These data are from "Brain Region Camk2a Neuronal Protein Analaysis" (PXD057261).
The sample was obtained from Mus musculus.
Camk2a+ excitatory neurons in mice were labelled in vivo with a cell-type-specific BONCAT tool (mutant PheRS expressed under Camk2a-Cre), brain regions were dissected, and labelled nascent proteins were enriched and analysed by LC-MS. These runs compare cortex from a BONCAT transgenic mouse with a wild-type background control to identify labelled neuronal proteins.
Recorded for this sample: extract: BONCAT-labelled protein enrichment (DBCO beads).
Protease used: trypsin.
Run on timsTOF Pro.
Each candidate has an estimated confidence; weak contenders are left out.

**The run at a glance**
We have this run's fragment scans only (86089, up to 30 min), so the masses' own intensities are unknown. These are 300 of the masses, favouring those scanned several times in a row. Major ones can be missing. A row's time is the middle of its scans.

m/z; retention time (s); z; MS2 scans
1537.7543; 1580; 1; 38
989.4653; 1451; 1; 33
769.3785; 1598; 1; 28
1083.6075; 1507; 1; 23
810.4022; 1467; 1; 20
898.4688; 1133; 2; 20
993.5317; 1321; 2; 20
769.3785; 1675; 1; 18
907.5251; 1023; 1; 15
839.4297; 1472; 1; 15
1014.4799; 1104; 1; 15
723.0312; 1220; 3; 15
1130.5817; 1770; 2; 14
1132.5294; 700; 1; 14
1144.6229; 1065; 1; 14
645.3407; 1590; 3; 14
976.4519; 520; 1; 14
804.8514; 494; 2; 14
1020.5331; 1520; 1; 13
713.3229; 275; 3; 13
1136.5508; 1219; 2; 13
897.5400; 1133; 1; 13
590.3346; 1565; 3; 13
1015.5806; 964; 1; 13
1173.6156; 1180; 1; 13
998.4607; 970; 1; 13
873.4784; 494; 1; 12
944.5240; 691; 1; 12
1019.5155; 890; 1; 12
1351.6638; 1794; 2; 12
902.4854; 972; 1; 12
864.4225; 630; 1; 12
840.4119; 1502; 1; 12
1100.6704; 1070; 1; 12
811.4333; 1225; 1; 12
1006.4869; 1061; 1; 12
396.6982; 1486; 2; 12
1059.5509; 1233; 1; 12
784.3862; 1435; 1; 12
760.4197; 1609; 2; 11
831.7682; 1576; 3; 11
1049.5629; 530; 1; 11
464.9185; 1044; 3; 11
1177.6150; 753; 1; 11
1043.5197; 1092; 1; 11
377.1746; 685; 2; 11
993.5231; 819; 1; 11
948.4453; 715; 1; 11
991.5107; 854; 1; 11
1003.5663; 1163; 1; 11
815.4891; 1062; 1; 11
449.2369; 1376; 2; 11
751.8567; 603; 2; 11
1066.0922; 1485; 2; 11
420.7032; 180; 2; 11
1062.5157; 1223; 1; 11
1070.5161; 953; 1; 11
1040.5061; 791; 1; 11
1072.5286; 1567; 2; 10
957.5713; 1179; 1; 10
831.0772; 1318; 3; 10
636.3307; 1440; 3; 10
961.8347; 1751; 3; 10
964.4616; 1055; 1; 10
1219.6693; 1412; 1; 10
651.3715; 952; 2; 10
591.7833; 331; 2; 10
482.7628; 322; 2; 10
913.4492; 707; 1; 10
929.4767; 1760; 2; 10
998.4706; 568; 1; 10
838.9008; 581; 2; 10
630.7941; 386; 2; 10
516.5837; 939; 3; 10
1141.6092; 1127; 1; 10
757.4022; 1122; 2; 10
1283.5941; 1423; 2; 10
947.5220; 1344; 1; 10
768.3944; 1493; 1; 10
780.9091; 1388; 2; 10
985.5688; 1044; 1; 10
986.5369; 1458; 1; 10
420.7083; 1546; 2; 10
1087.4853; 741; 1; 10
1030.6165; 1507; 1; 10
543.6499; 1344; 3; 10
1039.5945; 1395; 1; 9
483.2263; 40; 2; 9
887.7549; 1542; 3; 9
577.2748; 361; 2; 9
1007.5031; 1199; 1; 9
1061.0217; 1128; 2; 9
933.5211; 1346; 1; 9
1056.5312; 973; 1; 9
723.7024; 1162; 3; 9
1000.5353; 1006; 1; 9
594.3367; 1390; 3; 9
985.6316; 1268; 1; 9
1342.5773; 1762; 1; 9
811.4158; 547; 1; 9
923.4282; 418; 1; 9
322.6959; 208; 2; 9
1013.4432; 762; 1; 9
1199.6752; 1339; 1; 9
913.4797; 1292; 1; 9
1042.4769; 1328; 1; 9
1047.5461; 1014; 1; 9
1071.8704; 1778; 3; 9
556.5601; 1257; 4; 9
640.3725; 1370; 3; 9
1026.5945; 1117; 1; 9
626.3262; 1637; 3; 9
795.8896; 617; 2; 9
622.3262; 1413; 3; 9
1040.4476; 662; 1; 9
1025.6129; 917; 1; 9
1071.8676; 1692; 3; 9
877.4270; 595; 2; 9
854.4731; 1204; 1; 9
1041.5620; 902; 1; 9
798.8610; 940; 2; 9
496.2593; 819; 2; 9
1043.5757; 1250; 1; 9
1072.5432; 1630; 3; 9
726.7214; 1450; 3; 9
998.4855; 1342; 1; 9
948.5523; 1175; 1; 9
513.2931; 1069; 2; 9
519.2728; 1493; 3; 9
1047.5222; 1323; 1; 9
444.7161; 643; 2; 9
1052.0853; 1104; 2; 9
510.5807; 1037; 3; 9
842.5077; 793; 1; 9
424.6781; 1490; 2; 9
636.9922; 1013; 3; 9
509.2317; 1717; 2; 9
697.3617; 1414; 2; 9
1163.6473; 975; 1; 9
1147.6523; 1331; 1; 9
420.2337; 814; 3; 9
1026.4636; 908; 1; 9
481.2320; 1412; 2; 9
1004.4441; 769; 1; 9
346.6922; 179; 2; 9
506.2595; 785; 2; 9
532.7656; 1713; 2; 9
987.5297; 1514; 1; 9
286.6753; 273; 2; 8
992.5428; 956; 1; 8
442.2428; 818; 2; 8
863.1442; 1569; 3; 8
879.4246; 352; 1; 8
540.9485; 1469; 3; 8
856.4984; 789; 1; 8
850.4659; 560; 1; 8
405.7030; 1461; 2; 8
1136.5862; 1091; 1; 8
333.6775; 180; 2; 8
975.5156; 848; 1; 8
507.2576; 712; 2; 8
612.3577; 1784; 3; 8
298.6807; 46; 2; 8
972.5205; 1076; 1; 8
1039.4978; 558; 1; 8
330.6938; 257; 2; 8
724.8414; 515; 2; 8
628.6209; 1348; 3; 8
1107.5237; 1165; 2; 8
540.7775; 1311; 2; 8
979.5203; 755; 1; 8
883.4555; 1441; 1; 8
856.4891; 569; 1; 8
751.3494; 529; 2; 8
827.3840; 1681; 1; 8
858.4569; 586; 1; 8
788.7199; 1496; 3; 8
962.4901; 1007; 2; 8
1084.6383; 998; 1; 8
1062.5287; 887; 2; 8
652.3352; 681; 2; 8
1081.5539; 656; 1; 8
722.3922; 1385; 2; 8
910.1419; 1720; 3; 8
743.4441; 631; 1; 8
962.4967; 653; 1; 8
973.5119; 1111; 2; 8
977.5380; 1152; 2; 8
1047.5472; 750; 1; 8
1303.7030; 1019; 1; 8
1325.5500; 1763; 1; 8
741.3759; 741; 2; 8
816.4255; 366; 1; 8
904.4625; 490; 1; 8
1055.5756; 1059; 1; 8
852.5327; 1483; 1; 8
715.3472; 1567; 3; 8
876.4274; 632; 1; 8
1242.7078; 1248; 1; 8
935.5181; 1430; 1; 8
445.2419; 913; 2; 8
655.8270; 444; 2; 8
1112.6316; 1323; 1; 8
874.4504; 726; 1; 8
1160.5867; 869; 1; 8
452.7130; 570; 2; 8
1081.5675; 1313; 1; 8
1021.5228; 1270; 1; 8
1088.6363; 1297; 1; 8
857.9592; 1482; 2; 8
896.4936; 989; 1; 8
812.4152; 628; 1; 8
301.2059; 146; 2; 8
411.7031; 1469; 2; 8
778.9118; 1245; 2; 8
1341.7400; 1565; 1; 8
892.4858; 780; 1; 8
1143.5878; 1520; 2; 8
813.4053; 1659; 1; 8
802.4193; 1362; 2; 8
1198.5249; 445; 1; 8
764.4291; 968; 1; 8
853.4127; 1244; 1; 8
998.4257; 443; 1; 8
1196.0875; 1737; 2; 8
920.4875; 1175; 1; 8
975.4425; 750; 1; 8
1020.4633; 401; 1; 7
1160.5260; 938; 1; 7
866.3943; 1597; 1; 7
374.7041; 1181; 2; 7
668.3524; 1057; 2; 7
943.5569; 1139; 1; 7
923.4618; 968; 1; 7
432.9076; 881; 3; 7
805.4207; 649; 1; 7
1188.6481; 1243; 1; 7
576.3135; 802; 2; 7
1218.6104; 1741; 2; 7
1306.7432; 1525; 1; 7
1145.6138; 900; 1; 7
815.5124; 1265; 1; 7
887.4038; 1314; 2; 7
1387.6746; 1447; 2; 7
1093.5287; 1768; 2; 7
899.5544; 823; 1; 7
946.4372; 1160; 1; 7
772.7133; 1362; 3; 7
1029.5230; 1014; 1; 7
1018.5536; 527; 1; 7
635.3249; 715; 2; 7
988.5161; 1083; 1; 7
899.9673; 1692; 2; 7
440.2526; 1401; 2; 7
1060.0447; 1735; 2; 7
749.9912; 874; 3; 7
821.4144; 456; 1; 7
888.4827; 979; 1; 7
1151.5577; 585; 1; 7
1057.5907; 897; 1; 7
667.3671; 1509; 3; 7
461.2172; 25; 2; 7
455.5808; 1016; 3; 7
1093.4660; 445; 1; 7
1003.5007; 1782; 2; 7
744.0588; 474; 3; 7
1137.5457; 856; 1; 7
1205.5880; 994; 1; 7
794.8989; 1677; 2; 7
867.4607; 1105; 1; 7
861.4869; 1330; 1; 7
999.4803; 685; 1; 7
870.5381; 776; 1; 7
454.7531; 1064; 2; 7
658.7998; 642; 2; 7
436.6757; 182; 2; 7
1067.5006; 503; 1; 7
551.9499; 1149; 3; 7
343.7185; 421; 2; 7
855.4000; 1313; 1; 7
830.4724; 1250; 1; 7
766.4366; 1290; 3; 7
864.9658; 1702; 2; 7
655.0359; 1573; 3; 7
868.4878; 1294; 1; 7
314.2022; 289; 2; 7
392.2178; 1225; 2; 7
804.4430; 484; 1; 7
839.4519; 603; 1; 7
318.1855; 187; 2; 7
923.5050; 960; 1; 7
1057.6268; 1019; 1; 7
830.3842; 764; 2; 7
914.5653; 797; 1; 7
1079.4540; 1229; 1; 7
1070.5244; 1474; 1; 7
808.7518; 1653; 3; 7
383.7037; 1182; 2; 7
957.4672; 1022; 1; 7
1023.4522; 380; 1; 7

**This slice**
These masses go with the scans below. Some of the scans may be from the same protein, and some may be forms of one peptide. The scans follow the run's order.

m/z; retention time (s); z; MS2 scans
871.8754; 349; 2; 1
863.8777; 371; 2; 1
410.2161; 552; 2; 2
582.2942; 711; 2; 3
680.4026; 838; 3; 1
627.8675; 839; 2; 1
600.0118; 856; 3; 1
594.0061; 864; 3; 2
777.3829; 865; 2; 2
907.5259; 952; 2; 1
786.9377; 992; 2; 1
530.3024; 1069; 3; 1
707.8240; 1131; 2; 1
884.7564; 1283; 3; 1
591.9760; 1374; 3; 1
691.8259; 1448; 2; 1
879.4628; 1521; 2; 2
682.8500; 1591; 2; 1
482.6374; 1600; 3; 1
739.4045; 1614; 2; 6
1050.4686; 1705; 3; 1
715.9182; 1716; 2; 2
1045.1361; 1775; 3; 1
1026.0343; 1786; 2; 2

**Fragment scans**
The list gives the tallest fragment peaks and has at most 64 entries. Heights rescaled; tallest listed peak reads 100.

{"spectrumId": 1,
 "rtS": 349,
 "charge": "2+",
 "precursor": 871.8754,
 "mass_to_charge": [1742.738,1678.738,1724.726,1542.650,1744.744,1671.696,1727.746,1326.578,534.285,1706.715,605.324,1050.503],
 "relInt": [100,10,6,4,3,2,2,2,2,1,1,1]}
Peptide call: AESEEM(+15.99)ETSQAGSKDK, probability 0.90
Annotated peaks: {"y5+": 534.285, "y6+": 605.324, "y10+": 1050.503, "y12+": 1326.578, "y14+": 1542.650, "y15+": 1671.696, "precursor+": 1742.738}

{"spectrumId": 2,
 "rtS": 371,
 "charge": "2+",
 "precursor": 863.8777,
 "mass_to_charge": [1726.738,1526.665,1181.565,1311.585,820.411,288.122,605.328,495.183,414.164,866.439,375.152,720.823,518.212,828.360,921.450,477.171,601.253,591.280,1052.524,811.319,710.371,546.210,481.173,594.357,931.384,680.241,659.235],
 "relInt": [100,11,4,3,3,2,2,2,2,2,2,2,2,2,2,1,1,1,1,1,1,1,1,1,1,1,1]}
Peptide call: AESEEMETSQAGSKDK, probability 0.90
Annotated peaks: {"y6+": 605.328, "y8+": 820.411, "y9+": 921.450, "y11+": 1181.565, "y11++": 591.280, "y14+": 1526.665, "y15++": 828.360, "b3+": 288.122, "b5+": 546.210, "b6-H2O+": 659.235, "a5+": 518.212}

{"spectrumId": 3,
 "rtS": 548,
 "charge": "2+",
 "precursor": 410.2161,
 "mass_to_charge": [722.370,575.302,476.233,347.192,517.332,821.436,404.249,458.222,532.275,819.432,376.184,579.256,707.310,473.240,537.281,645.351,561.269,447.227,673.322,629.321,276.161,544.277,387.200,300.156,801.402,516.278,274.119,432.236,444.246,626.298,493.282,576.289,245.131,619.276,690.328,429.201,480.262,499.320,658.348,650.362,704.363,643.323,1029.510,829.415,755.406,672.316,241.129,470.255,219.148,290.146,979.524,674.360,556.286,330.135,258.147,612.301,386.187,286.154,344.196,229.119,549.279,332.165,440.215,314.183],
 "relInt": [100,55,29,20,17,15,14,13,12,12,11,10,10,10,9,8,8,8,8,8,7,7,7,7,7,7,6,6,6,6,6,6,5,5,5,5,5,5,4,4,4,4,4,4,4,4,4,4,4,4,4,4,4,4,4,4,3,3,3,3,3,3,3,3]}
Peptide call: PFVEAEK, probability 0.99
Annotated peaks: {"y3+": 347.192, "y4+": 476.233, "y5+": 575.302, "y6+": 722.370, "b2+": 245.131, "b3+": 344.196, "b4+": 473.240, "b5+": 544.277, "b6+": 673.322, "y2-H2O+": 258.147, "y4-H2O+": 458.222, "y6-H2O+": 704.363, "a5+": 516.278, "internal VE": 229.119, "internal VEA": 300.156, "internal FVE": 376.184}

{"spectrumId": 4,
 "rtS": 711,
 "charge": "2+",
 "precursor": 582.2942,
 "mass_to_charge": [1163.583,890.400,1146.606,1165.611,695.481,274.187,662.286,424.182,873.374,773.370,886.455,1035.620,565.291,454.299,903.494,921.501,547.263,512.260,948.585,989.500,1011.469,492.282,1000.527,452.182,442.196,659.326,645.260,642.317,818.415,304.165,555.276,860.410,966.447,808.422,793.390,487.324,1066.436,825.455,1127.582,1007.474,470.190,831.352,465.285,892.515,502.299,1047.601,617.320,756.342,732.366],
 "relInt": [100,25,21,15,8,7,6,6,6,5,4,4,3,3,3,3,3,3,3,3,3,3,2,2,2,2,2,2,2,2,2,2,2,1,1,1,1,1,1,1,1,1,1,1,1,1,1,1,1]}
Peptide call: RFQDDLDVR, probability 0.99
Annotated peaks: {"y2+": 274.187, "y4+": 502.299, "y5+": 617.320, "y7+": 860.410, "y8+": 1007.474, "b4+": 547.263, "b5+": 662.286, "b7+": 890.400, "b5-NH3+": 645.260, "b7-NH3+": 873.374, "precursor+": 1163.583}

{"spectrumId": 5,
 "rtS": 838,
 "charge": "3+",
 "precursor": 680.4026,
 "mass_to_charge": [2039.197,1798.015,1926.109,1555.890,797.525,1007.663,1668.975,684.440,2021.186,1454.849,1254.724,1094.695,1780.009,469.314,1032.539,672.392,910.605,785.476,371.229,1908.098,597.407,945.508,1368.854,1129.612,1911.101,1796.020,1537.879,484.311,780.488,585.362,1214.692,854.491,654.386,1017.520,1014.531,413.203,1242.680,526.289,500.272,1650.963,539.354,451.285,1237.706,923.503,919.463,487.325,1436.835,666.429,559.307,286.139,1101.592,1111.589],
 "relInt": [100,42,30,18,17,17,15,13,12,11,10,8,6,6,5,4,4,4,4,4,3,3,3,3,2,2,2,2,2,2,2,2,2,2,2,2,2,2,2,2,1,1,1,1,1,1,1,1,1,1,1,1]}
Peptide call: IKELTSIC(+57.02)SPIISKPKPK, probability 0.99
Annotated peaks: {"y4+": 469.314, "y5+": 597.407, "y6+": 684.440, "y7+": 797.525, "y8+": 910.605, "y9+": 1007.663, "y10+": 1094.695, "y11+": 1254.724, "y13+": 1454.849, "y14+": 1555.890, "y15+": 1668.975, "y16+": 1798.015, "y17+": 1926.109, "b3+": 371.229, "b4+": 484.311, "b5+": 585.362, "b6+": 672.392, "b7+": 785.476, "b8+": 945.508, "b9+": 1032.539, "b11+": 1242.680, "b16+": 1796.020, "y6-H2O+": 666.429, "y11-NH3+": 1237.706, "y13-H2O+": 1436.835, "y14-H2O+": 1537.879, "y15-H2O+": 1650.963, "y16-H2O+": 1780.009, "y17-H2O+": 1908.098, "b6-H2O+": 654.386, "b9-H2O+": 1014.531, "b10-H2O+": 1111.589, "precursor+": 2039.197, "internal PIISK": 539.354}

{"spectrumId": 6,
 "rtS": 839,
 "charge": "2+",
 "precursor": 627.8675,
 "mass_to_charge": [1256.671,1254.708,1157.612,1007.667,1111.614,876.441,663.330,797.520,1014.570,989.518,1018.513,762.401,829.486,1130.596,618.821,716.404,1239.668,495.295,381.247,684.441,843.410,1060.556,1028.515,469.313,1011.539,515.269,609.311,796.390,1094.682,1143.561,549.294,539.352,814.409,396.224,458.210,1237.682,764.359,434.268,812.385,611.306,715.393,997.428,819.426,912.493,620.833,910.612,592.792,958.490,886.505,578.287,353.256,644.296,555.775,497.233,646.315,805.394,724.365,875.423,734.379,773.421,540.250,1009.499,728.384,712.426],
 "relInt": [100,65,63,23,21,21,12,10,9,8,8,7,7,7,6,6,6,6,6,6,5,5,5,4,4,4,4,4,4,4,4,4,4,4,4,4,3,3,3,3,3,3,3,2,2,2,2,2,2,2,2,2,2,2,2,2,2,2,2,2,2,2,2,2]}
Against scan 5, this peptide measures about 784.47 Da lighter. Shared peaks include that scan's y4+, y6+, y7+, y8+, y9+ and y10+. Shifted by that mass: scan 5's b11+ to 458.210 (b4+ here).
Peptide call: C(+57.02)SPIISKPKPK, probability 0.80 or another sequence or form, probability 0.20
Annotated peaks: {"y4+": 469.313, "y6+": 684.441, "y7+": 797.520, "y8+": 910.612, "y9+": 1007.667, "y10+": 1094.682, "b4+": 458.210}

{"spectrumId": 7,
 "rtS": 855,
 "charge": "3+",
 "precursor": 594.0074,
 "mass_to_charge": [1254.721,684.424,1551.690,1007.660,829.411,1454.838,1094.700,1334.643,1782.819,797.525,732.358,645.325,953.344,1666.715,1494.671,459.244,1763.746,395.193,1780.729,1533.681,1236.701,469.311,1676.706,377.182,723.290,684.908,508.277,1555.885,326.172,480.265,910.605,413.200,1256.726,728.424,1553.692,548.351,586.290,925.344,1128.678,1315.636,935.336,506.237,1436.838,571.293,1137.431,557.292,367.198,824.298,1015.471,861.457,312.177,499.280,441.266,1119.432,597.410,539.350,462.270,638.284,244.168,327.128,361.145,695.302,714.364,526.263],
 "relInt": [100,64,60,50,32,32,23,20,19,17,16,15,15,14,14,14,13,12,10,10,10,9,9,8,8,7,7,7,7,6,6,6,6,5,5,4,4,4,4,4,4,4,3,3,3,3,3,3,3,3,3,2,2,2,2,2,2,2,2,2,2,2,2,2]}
Against scan 5, this peptide measures about 259.19 Da lighter. The peaks in common include that scan's y5+, y7+, y8+, y9+, y10+, y11+, y13+ and y14+. Shifted by that mass: that scan's b5+ to 326.172 (b3+ here), b6+ to 413.200 (b4+ here).
Peptide call: (-18.01)-ELTSIC(+57.02)SPIISKPKPK, probability 0.65 or another sequence or form, probability 0.35
Annotated peaks: {"y2+": 244.168, "y4+": 469.311, "y5+": 597.410, "y7+": 797.525, "y8+": 910.605, "y9+": 1007.660, "y10+": 1094.700, "y11+": 1254.721, "y13+": 1454.838, "y14+": 1555.885, "b3+": 326.172, "b4+": 413.200, "y11-H2O+": 1236.701, "y13-H2O+": 1436.838, "b4-H2O+": 395.193, "b5-H2O+": 508.277}

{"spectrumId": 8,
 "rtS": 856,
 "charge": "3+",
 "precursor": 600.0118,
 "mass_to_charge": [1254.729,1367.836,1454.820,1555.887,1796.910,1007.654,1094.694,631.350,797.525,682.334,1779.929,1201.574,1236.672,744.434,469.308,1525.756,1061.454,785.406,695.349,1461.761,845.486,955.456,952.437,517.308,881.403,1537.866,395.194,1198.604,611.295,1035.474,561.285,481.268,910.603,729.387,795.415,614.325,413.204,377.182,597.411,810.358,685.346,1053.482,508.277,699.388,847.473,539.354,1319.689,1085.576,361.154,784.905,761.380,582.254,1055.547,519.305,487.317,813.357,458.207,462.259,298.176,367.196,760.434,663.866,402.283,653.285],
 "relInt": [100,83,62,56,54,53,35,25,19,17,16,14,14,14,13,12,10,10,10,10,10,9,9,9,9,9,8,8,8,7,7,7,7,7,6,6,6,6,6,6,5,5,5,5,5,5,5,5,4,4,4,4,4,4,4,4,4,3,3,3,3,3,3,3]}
Compared with scan 5, this peptide measures about 241.17 Da lighter. The peaks in common include that scan's y5+, y7+, y8+, y9+, y10+, y11+, y13+ and y14+.
Peptide call: ELTSIC(+57.02)SPIISKPKPK, probability 0.99
Annotated peaks: {"y4+": 469.308, "y5+": 597.411, "y7+": 797.525, "y8+": 910.603, "y9+": 1007.654, "y10+": 1094.694, "y11+": 1254.729, "y13+": 1454.820, "y14+": 1555.887, "y14-H2O+": 1537.866, "b4-H2O+": 413.204, "internal SPI": 298.176, "internal SIC(+57.02)": 361.154, "internal IC(+57.02)SP": 458.207, "internal PIISK": 539.354}

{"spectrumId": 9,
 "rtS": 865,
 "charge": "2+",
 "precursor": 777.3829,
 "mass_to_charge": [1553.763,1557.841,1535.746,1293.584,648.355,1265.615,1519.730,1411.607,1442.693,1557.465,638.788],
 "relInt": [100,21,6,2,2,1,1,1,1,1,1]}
Peptide call: not identified

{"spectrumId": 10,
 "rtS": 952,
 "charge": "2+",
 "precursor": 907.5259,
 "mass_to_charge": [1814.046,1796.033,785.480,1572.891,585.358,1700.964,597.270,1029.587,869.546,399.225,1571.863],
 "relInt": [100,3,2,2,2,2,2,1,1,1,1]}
Against scan 5, the neutral mass is about 225.15 Da lighter. Shared peaks include that scan's b5+ and b7+. Moved by the same mass: that scan's y10+ to 869.546 (y8+ here), y11+ to 1029.587 (y9+ here), y16+ to 1572.891 (y14+ here), y17+ to 1700.964 (y15+ here).
Peptide call: IKELTSIC(+57.02)SPIISKPK, probability 0.90
Annotated peaks: {"y8+": 869.546, "y9+": 1029.587, "y14+": 1572.891, "y15+": 1700.964, "b5+": 585.358, "b7+": 785.480, "precursor+": 1814.046}

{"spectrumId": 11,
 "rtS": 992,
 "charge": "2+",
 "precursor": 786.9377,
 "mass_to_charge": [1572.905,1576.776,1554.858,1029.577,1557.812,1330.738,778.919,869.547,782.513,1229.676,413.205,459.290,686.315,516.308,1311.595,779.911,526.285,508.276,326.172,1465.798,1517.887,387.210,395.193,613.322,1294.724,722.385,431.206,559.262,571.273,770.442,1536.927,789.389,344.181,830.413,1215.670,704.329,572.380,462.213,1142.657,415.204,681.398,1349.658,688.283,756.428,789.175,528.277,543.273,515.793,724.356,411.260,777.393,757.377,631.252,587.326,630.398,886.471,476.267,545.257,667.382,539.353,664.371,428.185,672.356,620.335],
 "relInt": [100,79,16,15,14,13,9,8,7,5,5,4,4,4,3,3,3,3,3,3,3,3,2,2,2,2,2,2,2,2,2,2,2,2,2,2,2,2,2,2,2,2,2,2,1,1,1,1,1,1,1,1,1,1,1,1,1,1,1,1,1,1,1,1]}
Relative to scan 8, the neutral mass is about 225.15 Da lighter. Shifted by that mass: scan 8's y7+ to 572.380 (y5+ here), y9+ to 782.513 (y7+ here), y10+ to 869.547 (y8+ here), y11+ to 1029.577 (y9+ here), y13+ to 1229.676 (y11+ here).
Peptide call: ELTSIC(+57.02)SPIISKPK, probability 0.99
Annotated peaks: {"y4+": 459.290, "y5+": 572.380, "y7+": 782.513, "y8+": 869.547, "y9+": 1029.577, "y10+": 1142.657, "y11+": 1229.676, "y12+": 1330.738, "b3+": 344.181, "b4+": 431.206, "b6+": 704.329, "b3-H2O+": 326.172, "b4-H2O+": 413.205, "b5-H2O+": 526.285, "b6-H2O+": 686.315, "internal SPII": 411.260, "internal PIISK": 539.353}

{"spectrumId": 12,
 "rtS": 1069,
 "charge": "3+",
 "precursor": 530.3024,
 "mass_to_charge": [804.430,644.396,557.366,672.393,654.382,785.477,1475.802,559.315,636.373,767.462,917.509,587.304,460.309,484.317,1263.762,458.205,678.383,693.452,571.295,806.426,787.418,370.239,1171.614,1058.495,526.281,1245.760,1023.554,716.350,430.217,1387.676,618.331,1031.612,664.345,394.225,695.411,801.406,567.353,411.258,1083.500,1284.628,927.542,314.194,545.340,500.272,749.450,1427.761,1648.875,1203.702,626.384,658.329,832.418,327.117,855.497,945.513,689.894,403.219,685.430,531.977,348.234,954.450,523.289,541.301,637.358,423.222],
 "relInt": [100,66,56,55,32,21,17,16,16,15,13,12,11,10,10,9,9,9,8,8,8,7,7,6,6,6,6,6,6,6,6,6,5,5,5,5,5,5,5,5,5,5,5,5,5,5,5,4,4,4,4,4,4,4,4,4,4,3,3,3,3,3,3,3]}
Relative to scan 10, this peptide measures about 225.15 Da lighter. Shared peaks include scan 10's b7+. Shifted by that mass: scan 10's y8+ to 644.396 (y6+ here), y9+ to 804.430 (y7+ here), y15+ to 1475.802 (y13+ here).
Peptide call: IKELTSIC(+57.02)SPIISK, probability 0.99
Annotated peaks: {"y4+": 460.309, "y5+": 557.366, "y6+": 644.396, "y7+": 804.430, "y8+": 917.509, "y13+": 1475.802, "b4+": 484.317, "b6+": 672.393, "b7+": 785.477, "b8+": 945.513, "b12++": 678.383, "y6-H2O+": 626.384, "y6-NH3++": 314.194, "b5-H2O+": 567.353, "b6-H2O+": 654.382, "b7-H2O+": 767.462, "internal SPII": 411.258, "internal IC(+57.02)SP": 458.205}

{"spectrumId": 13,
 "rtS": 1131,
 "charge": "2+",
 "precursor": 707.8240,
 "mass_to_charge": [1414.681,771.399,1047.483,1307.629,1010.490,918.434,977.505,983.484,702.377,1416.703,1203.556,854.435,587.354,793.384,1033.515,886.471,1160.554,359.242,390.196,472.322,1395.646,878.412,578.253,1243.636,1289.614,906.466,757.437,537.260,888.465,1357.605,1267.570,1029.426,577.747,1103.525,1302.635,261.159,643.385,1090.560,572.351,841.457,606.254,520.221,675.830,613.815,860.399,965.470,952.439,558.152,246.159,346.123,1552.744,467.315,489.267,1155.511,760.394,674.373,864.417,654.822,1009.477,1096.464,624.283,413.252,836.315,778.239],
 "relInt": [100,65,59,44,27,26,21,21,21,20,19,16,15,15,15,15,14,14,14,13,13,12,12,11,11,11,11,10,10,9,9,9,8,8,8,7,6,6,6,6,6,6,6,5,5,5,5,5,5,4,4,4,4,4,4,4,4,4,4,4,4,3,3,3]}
Peptide call: FLEM(+31.99)C(+57.02)DDLLAR, probability 0.40 or another sequence or form, probability 0.60
Annotated peaks: {"y2+": 246.159, "y3+": 359.242, "y4+": 472.322, "y5+": 587.354, "y6+": 702.377, "y9++": 577.747, "y10+": 1267.570, "b2+": 261.159, "b3+": 390.196}

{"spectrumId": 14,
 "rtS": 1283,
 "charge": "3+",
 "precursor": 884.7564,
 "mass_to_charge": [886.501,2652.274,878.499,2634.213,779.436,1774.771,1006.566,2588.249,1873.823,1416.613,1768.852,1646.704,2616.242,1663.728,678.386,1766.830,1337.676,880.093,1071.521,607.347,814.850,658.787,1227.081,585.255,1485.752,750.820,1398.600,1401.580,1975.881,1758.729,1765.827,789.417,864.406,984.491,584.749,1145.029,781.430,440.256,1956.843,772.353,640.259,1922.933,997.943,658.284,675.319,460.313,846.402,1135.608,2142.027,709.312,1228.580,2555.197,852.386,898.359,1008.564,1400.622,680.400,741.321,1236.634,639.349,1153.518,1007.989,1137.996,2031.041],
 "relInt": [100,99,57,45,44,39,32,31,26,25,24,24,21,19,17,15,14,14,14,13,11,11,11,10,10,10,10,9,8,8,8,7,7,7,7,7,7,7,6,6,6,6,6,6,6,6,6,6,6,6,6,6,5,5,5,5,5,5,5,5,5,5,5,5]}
Peptide call: VTYM(+15.99)EEERNFTTEQVTAM(+15.99)LLSK, probability 0.99
Annotated peaks: {"y4+": 460.313, "y5+": 607.347, "y6+": 678.386, "y7+": 779.436, "y8+": 878.499, "y9+": 1006.566, "y10+": 1135.608, "y11+": 1236.634, "y12+": 1337.676, "y18+": 2142.027, "y18++": 1071.521, "y19++": 1145.029, "b5+": 640.259, "b7+": 898.359, "b9++": 584.749, "b10++": 658.284, "b11+": 1416.613, "b13+": 1646.704, "b14+": 1774.771, "b15+": 1873.823, "b19++": 1153.518, "b11-H2O+": 1398.600, "b12-NH3++": 750.820, "b13-H2O++": 814.850, "b16-H2O+": 1956.843, "b9++ iso1": 585.255}

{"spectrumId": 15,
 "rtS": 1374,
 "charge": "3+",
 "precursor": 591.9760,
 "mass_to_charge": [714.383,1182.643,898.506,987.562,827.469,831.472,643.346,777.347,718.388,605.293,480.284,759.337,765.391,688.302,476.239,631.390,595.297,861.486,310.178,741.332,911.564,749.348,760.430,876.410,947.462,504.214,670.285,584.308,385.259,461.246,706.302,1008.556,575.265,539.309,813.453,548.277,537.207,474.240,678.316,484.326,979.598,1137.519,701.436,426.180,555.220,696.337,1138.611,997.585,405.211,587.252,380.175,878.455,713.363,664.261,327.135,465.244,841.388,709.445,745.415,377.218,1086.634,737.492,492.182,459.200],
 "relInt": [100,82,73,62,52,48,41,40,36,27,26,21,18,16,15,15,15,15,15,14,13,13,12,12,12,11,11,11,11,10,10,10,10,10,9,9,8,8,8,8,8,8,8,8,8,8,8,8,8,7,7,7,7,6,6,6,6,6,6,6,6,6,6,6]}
Peptide call: LM(+15.99)NETTAVALAYGIYK, probability 0.99
Annotated peaks: {"y2+": 310.178, "y4+": 480.284, "y5+": 643.346, "y6+": 714.383, "y7+": 827.469, "y8+": 898.506, "y9+": 997.585, "b4+": 504.214, "b6+": 706.302, "b7+": 777.347, "b8+": 876.410, "b9+": 947.462, "b5-H2O+": 587.252, "b6-H2O+": 688.302, "b7-H2O+": 759.337, "a6+": 678.316, "a7+": 749.348}

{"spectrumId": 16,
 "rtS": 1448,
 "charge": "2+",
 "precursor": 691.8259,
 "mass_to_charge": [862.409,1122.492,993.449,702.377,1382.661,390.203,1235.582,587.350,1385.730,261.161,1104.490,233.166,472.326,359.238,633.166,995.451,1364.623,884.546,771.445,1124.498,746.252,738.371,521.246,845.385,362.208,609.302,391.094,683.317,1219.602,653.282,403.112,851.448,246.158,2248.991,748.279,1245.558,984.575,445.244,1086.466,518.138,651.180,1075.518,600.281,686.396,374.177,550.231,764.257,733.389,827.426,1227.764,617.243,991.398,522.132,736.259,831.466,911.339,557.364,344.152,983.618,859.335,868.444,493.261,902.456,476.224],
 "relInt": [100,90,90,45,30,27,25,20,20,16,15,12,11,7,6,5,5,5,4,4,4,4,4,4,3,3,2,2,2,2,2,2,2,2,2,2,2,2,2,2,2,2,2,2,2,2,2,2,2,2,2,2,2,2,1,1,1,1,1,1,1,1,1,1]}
Peptide call: FLEMC(+57.02)DDLLAR, probability 0.99
Annotated peaks: {"y2+": 246.158, "y3+": 359.238, "y4+": 472.326, "y5+": 587.350, "y6+": 702.377, "y7+": 862.409, "y8+": 993.449, "y9+": 1122.492, "y10+": 1235.582, "b2+": 261.161, "b3+": 390.203, "b4+": 521.246, "b7+": 911.339, "y7-NH3+": 845.385, "y9-H2O+": 1104.490, "a2+": 233.166, "a3+": 362.208, "precursor-NH3++": 683.317, "internal LEM": 374.177, "internal C(+57.02)DD": 391.094, "internal MC(+57.02)DD": 522.132}

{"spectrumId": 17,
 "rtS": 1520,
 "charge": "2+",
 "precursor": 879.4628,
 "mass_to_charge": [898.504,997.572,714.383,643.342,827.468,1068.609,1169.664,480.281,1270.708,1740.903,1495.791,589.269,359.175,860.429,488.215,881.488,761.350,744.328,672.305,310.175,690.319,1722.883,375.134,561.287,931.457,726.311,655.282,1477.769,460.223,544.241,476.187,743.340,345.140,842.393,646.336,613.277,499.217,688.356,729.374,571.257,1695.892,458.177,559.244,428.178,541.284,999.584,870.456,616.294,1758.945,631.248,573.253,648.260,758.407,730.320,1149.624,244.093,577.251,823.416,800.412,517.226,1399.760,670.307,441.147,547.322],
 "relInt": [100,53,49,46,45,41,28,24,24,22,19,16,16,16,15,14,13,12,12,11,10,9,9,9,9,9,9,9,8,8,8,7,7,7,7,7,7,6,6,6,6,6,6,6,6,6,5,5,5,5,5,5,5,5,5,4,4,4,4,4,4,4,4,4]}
Relative to scan 15, the neutral mass is about 16.00 Da lighter. Shared peaks include that scan's y2+, y4+, y5+, y6+, y7+, y8+ and y9+. Shifted by that mass: scan 15's b4+ to 488.215, b6+ to 690.319, b7+ to 761.350, b8+ to 860.429, b9+ to 931.457.
Peptide call: LMNETTAVALAYGIYK, probability 0.99
Annotated peaks: {"y2+": 310.175, "y4+": 480.281, "y5+": 643.342, "y6+": 714.383, "y7+": 827.468, "y8+": 898.504, "y9+": 997.572, "y10+": 1068.609, "y11+": 1169.664, "y12+": 1270.708, "y13+": 1399.760, "b3+": 359.175, "b4+": 488.215, "b5+": 589.269, "b6+": 690.319, "b7+": 761.350, "b8+": 860.429, "b9+": 931.457, "y8-NH3+": 881.488, "y14-H2O+": 1495.791, "b5-H2O+": 571.257, "b6-H2O+": 672.305, "b7-H2O+": 743.340, "b7-NH3+": 744.328, "a4+": 460.223, "precursor-H2O++": 870.456, "internal NE": 244.093, "internal NET": 345.140, "internal MNE": 375.134}

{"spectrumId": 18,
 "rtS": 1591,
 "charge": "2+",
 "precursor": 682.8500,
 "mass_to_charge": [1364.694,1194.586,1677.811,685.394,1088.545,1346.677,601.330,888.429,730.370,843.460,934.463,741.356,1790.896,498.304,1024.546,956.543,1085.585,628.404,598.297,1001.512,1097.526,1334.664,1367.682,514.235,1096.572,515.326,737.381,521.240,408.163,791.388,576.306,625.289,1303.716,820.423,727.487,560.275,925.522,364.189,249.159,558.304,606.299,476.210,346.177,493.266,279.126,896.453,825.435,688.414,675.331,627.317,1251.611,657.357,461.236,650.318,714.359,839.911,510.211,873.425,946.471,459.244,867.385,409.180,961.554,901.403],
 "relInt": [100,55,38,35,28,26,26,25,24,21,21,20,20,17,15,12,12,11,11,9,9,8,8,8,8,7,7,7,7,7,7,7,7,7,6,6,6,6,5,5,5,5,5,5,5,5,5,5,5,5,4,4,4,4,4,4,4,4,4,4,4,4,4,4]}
Peptide call: IYSLFNLYM(+15.99)GK, probability 0.90
Annotated peaks: {"y4+": 514.235, "y5+": 627.317, "y6+": 741.356, "y7+": 888.429, "y8+": 1001.512, "y9+": 1088.545, "y10+": 1251.611, "b3+": 364.189, "y9-CH4SO+": 1024.546, "b3-H2O+": 346.177, "a2+": 249.159, "precursor+": 1364.694}
Probably co-isolated: FMELLEPLSER (2+, m/z 682.35): b4+ 521.240, y5+ 601.330, y6+ 730.370, y7+ 843.460, y8+ 956.543, y9+ 1085.585

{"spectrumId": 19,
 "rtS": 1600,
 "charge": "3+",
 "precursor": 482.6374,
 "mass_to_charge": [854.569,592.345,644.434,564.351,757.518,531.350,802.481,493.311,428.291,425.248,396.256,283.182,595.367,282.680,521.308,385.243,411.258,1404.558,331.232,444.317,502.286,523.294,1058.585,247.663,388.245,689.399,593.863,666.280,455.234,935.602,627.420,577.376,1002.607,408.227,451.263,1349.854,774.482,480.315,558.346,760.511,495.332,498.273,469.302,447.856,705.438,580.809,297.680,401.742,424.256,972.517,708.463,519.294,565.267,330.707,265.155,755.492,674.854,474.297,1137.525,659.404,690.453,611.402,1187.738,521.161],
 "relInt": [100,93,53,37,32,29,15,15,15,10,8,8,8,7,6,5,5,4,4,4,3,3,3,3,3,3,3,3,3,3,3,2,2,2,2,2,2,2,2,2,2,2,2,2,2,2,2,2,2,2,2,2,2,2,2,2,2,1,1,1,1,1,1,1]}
Peptide call: no reliable match

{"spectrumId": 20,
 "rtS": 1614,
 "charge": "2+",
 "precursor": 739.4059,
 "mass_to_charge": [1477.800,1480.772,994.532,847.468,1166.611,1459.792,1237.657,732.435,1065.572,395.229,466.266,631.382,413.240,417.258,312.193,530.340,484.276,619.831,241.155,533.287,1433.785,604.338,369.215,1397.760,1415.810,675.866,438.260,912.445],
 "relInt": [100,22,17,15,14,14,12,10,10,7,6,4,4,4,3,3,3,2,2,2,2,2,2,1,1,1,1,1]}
Peptide call: (+27.99)-VLATAFDTTLGGRK, probability 0.85 or another sequence or form, probability 0.15
Annotated peaks: {"y4+": 417.258, "y5+": 530.340, "y6+": 631.382, "y7+": 732.435, "y8+": 847.468, "y9+": 994.532, "y10+": 1065.572, "y10++": 533.287, "y11+": 1166.611, "y12+": 1237.657, "y13++": 675.866, "b2+": 241.155, "b3+": 312.193, "b4+": 413.240, "b5+": 484.276, "b4-H2O+": 395.229, "b5-H2O+": 466.266, "precursor+": 1477.800}

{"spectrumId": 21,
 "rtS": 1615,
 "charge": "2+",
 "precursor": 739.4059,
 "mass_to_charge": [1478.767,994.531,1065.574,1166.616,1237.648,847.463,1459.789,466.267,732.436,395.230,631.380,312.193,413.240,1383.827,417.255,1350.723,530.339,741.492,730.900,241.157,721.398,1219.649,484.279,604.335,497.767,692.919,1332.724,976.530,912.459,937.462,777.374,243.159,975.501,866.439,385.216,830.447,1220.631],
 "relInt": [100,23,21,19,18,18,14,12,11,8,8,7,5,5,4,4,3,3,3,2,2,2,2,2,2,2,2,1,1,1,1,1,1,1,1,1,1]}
Same precursor as scan 20 and at about the same time. Recurring here: scan 20's y5+, y6+, y7+, y8+, y9+, y10+, y11+ and y12+.
Peptide call: (+27.99)-VLATAFDTTLGGRK, probability 0.85 or another sequence or form, probability 0.15
Annotated peaks: {"y4+": 417.255, "y5+": 530.339, "y6+": 631.380, "y7+": 732.436, "y8+": 847.463, "y9+": 994.531, "y9++": 497.767, "y10+": 1065.574, "y11+": 1166.616, "y12+": 1237.648, "y13+": 1350.723, "b2+": 241.157, "b3+": 312.193, "b4+": 413.240, "b5+": 484.279, "y8-NH3+": 830.447, "y9-H2O+": 976.530, "y12-H2O+": 1219.649, "y12-NH3+": 1220.631, "y13-H2O+": 1332.724, "b4-H2O+": 395.230, "b5-H2O+": 466.267, "precursor-NH3++": 730.900}

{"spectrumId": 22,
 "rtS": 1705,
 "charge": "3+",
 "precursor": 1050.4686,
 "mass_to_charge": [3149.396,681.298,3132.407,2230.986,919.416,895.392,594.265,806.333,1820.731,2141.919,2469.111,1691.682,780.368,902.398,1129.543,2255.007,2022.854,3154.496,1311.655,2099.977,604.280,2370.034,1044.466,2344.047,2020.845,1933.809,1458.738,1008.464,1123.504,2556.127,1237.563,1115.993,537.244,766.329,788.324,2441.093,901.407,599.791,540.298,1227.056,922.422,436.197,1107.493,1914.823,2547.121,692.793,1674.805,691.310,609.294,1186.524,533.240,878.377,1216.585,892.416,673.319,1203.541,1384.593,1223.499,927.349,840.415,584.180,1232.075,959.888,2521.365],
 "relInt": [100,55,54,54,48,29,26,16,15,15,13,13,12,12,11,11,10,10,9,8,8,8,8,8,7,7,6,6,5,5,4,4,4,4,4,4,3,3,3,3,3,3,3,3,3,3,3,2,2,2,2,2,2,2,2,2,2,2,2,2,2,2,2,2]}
Peptide call: LM(+15.99)SANASDLPLSIEC(+57.02)FM(+31.99)NDIDVSGTMNR, probability 0.40 or another sequence or form, probability 0.60
Annotated peaks: {"y10+": 1107.493, "y12+": 1384.593, "y12++": 692.793, "y13++": 766.329, "y14+": 1691.682, "y15+": 1820.731, "y16+": 1933.809, "y17+": 2020.845, "y19+": 2230.986, "y19++": 1115.993, "y20+": 2344.047, "b5+": 533.240, "b6+": 604.280, "b7+": 691.310, "b8+": 806.333, "b9+": 919.416, "b11+": 1129.543, "b12+": 1216.585, "b14+": 1458.738, "y11-H2O+": 1203.541, "y21-H2O+": 2441.093, "b8-H2O+": 788.324, "b9-H2O+": 901.407, "b9-NH3+": 902.398, "b13-H2O+": 1311.655, "precursor-H2O+++": 1044.466, "precursor+": 3149.396}

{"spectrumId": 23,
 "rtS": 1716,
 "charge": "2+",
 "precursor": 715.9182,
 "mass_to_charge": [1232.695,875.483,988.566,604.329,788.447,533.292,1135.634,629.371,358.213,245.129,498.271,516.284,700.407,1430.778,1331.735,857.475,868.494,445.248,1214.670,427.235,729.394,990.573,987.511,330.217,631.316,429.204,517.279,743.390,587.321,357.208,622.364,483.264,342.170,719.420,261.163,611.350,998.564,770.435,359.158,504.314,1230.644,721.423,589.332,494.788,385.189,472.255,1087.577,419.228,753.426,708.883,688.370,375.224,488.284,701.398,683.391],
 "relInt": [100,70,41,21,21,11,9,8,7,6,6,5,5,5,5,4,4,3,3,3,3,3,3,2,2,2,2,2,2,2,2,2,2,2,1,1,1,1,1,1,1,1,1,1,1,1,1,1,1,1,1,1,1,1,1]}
Peptide call: VVPFISAIASAEVK, probability 0.99
Annotated peaks: {"y3+": 375.224, "y5+": 533.292, "y6+": 604.329, "y8+": 788.447, "y9+": 875.483, "y10+": 988.566, "y10++": 494.788, "y11+": 1135.634, "y12+": 1232.695, "y3-H2O+": 357.208, "y8-H2O+": 770.435, "y9-H2O+": 857.475, "y12-H2O+": 1214.670, "internal PF": 245.129, "internal PFI": 358.213, "internal ASAE": 359.158, "internal FISA": 419.228, "internal PFISA": 516.284}

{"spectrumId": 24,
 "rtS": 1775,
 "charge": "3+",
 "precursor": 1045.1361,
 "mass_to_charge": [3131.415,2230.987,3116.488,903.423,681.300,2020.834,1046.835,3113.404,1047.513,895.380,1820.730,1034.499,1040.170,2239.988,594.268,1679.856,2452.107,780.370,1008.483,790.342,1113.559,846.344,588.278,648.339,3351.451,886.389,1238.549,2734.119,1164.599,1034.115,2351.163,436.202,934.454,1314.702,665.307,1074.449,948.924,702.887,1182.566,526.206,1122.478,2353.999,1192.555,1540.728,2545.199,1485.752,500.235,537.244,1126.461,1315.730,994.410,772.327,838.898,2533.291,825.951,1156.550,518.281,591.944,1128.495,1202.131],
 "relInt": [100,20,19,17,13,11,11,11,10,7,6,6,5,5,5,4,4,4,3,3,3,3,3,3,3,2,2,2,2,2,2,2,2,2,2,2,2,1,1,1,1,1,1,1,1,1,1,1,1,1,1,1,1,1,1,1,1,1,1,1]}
Peptide call: LMSANASDLPLSIEC(+57.02)FM(+15.99)NDIDVSGTM(+15.99)NR, probability 0.90
Annotated peaks: {"y3+": 436.202, "y4+": 537.244, "y5+": 594.268, "y6+": 681.300, "y7+": 780.370, "y8+": 895.380, "y9+": 1008.483, "y14++": 846.344, "y15+": 1820.730, "y17+": 2020.834, "y19+": 2230.987, "b6+": 588.278, "b8+": 790.342, "b9+": 903.423, "b11+": 1113.559, "b21+": 2353.999, "b8-H2O+": 772.327, "b9-NH3+": 886.389, "b12-H2O+": 1182.566}

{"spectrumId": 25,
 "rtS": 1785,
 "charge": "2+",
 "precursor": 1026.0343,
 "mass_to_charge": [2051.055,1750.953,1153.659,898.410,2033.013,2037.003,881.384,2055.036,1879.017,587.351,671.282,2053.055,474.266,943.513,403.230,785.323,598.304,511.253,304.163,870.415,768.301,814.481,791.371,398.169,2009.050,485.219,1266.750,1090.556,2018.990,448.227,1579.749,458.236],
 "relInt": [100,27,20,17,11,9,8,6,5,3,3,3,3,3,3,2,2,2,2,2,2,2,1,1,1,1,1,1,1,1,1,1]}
Peptide call: GDQPLC(+57.02)NIPIENILAVER, probability 0.99
Annotated peaks: {"y2+": 304.163, "y3+": 403.230, "y4+": 474.266, "y5+": 587.351, "y7+": 814.481, "y8+": 943.513, "y10+": 1153.659, "y11+": 1266.750, "y15+": 1750.953, "y16+": 1879.017, "b4+": 398.169, "b5+": 511.253, "b6+": 671.282, "b7+": 785.323, "b8+": 898.410, "b7-NH3+": 768.301, "b8-NH3+": 881.384, "a8+": 870.415, "precursor+": 2051.055, "internal PLC(+57.02)N": 485.219, "internal PLC(+57.02)NI": 598.304}

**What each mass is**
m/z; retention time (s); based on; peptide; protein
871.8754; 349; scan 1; AESEEM(+15.99)ETSQAGSKDK; Hspa4
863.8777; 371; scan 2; AESEEMETSQAGSKDK; Hspa4
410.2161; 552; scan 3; PFVEAEK; Hspa4
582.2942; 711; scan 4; RFQDDLDVR; Rasa3
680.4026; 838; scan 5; IKELTSIC(+57.02)SPIISKPKPK; Hspa4
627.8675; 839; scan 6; C(+57.02)SPIISKPKPK (uncertain); Hspa4, if the peptide is right
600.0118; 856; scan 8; ELTSIC(+57.02)SPIISKPKPK; Hspa4
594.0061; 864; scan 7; (-18.01)-ELTSIC(+57.02)SPIISKPKPK (uncertain); Hspa4, if the peptide is right
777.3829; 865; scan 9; not assigned; -
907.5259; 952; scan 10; IKELTSIC(+57.02)SPIISKPK; Hspa4
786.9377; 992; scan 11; ELTSIC(+57.02)SPIISKPK; Hspa4
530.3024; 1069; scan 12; IKELTSIC(+57.02)SPIISK; Hspa4
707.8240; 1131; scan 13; FLEM(+31.99)C(+57.02)DDLLAR (only a guess); Hspa4, if the peptide is right
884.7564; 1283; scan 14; VTYM(+15.99)EEERNFTTEQVTAM(+15.99)LLSK; Hspa4
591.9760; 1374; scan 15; LM(+15.99)NETTAVALAYGIYK; Hspa4 (or a close relative)
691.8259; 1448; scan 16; FLEMC(+57.02)DDLLAR; Hspa4
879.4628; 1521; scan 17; LMNETTAVALAYGIYK; Hspa4 (or a close relative)
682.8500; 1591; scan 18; IYSLFNLYM(+15.99)GK; Rasa3
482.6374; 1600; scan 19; not assigned; -
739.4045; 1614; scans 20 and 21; (+27.99)-VLATAFDTTLGGRK; Hspa4
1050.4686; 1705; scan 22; LM(+15.99)SANASDLPLSIEC(+57.02)FM(+31.99)NDIDVSGTMNR (only a guess); Hspa4, if the peptide is right
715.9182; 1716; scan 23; VVPFISAIASAEVK; Rasa3
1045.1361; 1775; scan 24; LMSANASDLPLSIEC(+57.02)FM(+15.99)NDIDVSGTM(+15.99)NR; Hspa4
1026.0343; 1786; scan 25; GDQPLC(+57.02)NIPIENILAVER; Rasa3

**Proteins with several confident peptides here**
- Scans 1, 2, 3, 5, 8, 10, 11, 12, 14, 15, 16, 17, 20, 21 and 24: 12 peptides of Heat shock 70 kDa protein 4 (Hspa4, Q61316). These scans cover residues 78-84, 103-124, 170-185, 222-235, 276-303, 306-316, 546-561 and 773-790 of its 841 residues. 1 of the peptides could also come from a close relative. Scans 6, 7, 13 and 22 may belong here too.
- Scans 4, 18, 23 and 25: 4 peptides of Ras GTPase-activating protein 3 (Rasa3, Q60790). These scans cover residues 348-361, 466-474, 617-634 and 733-743 of its 834 residues.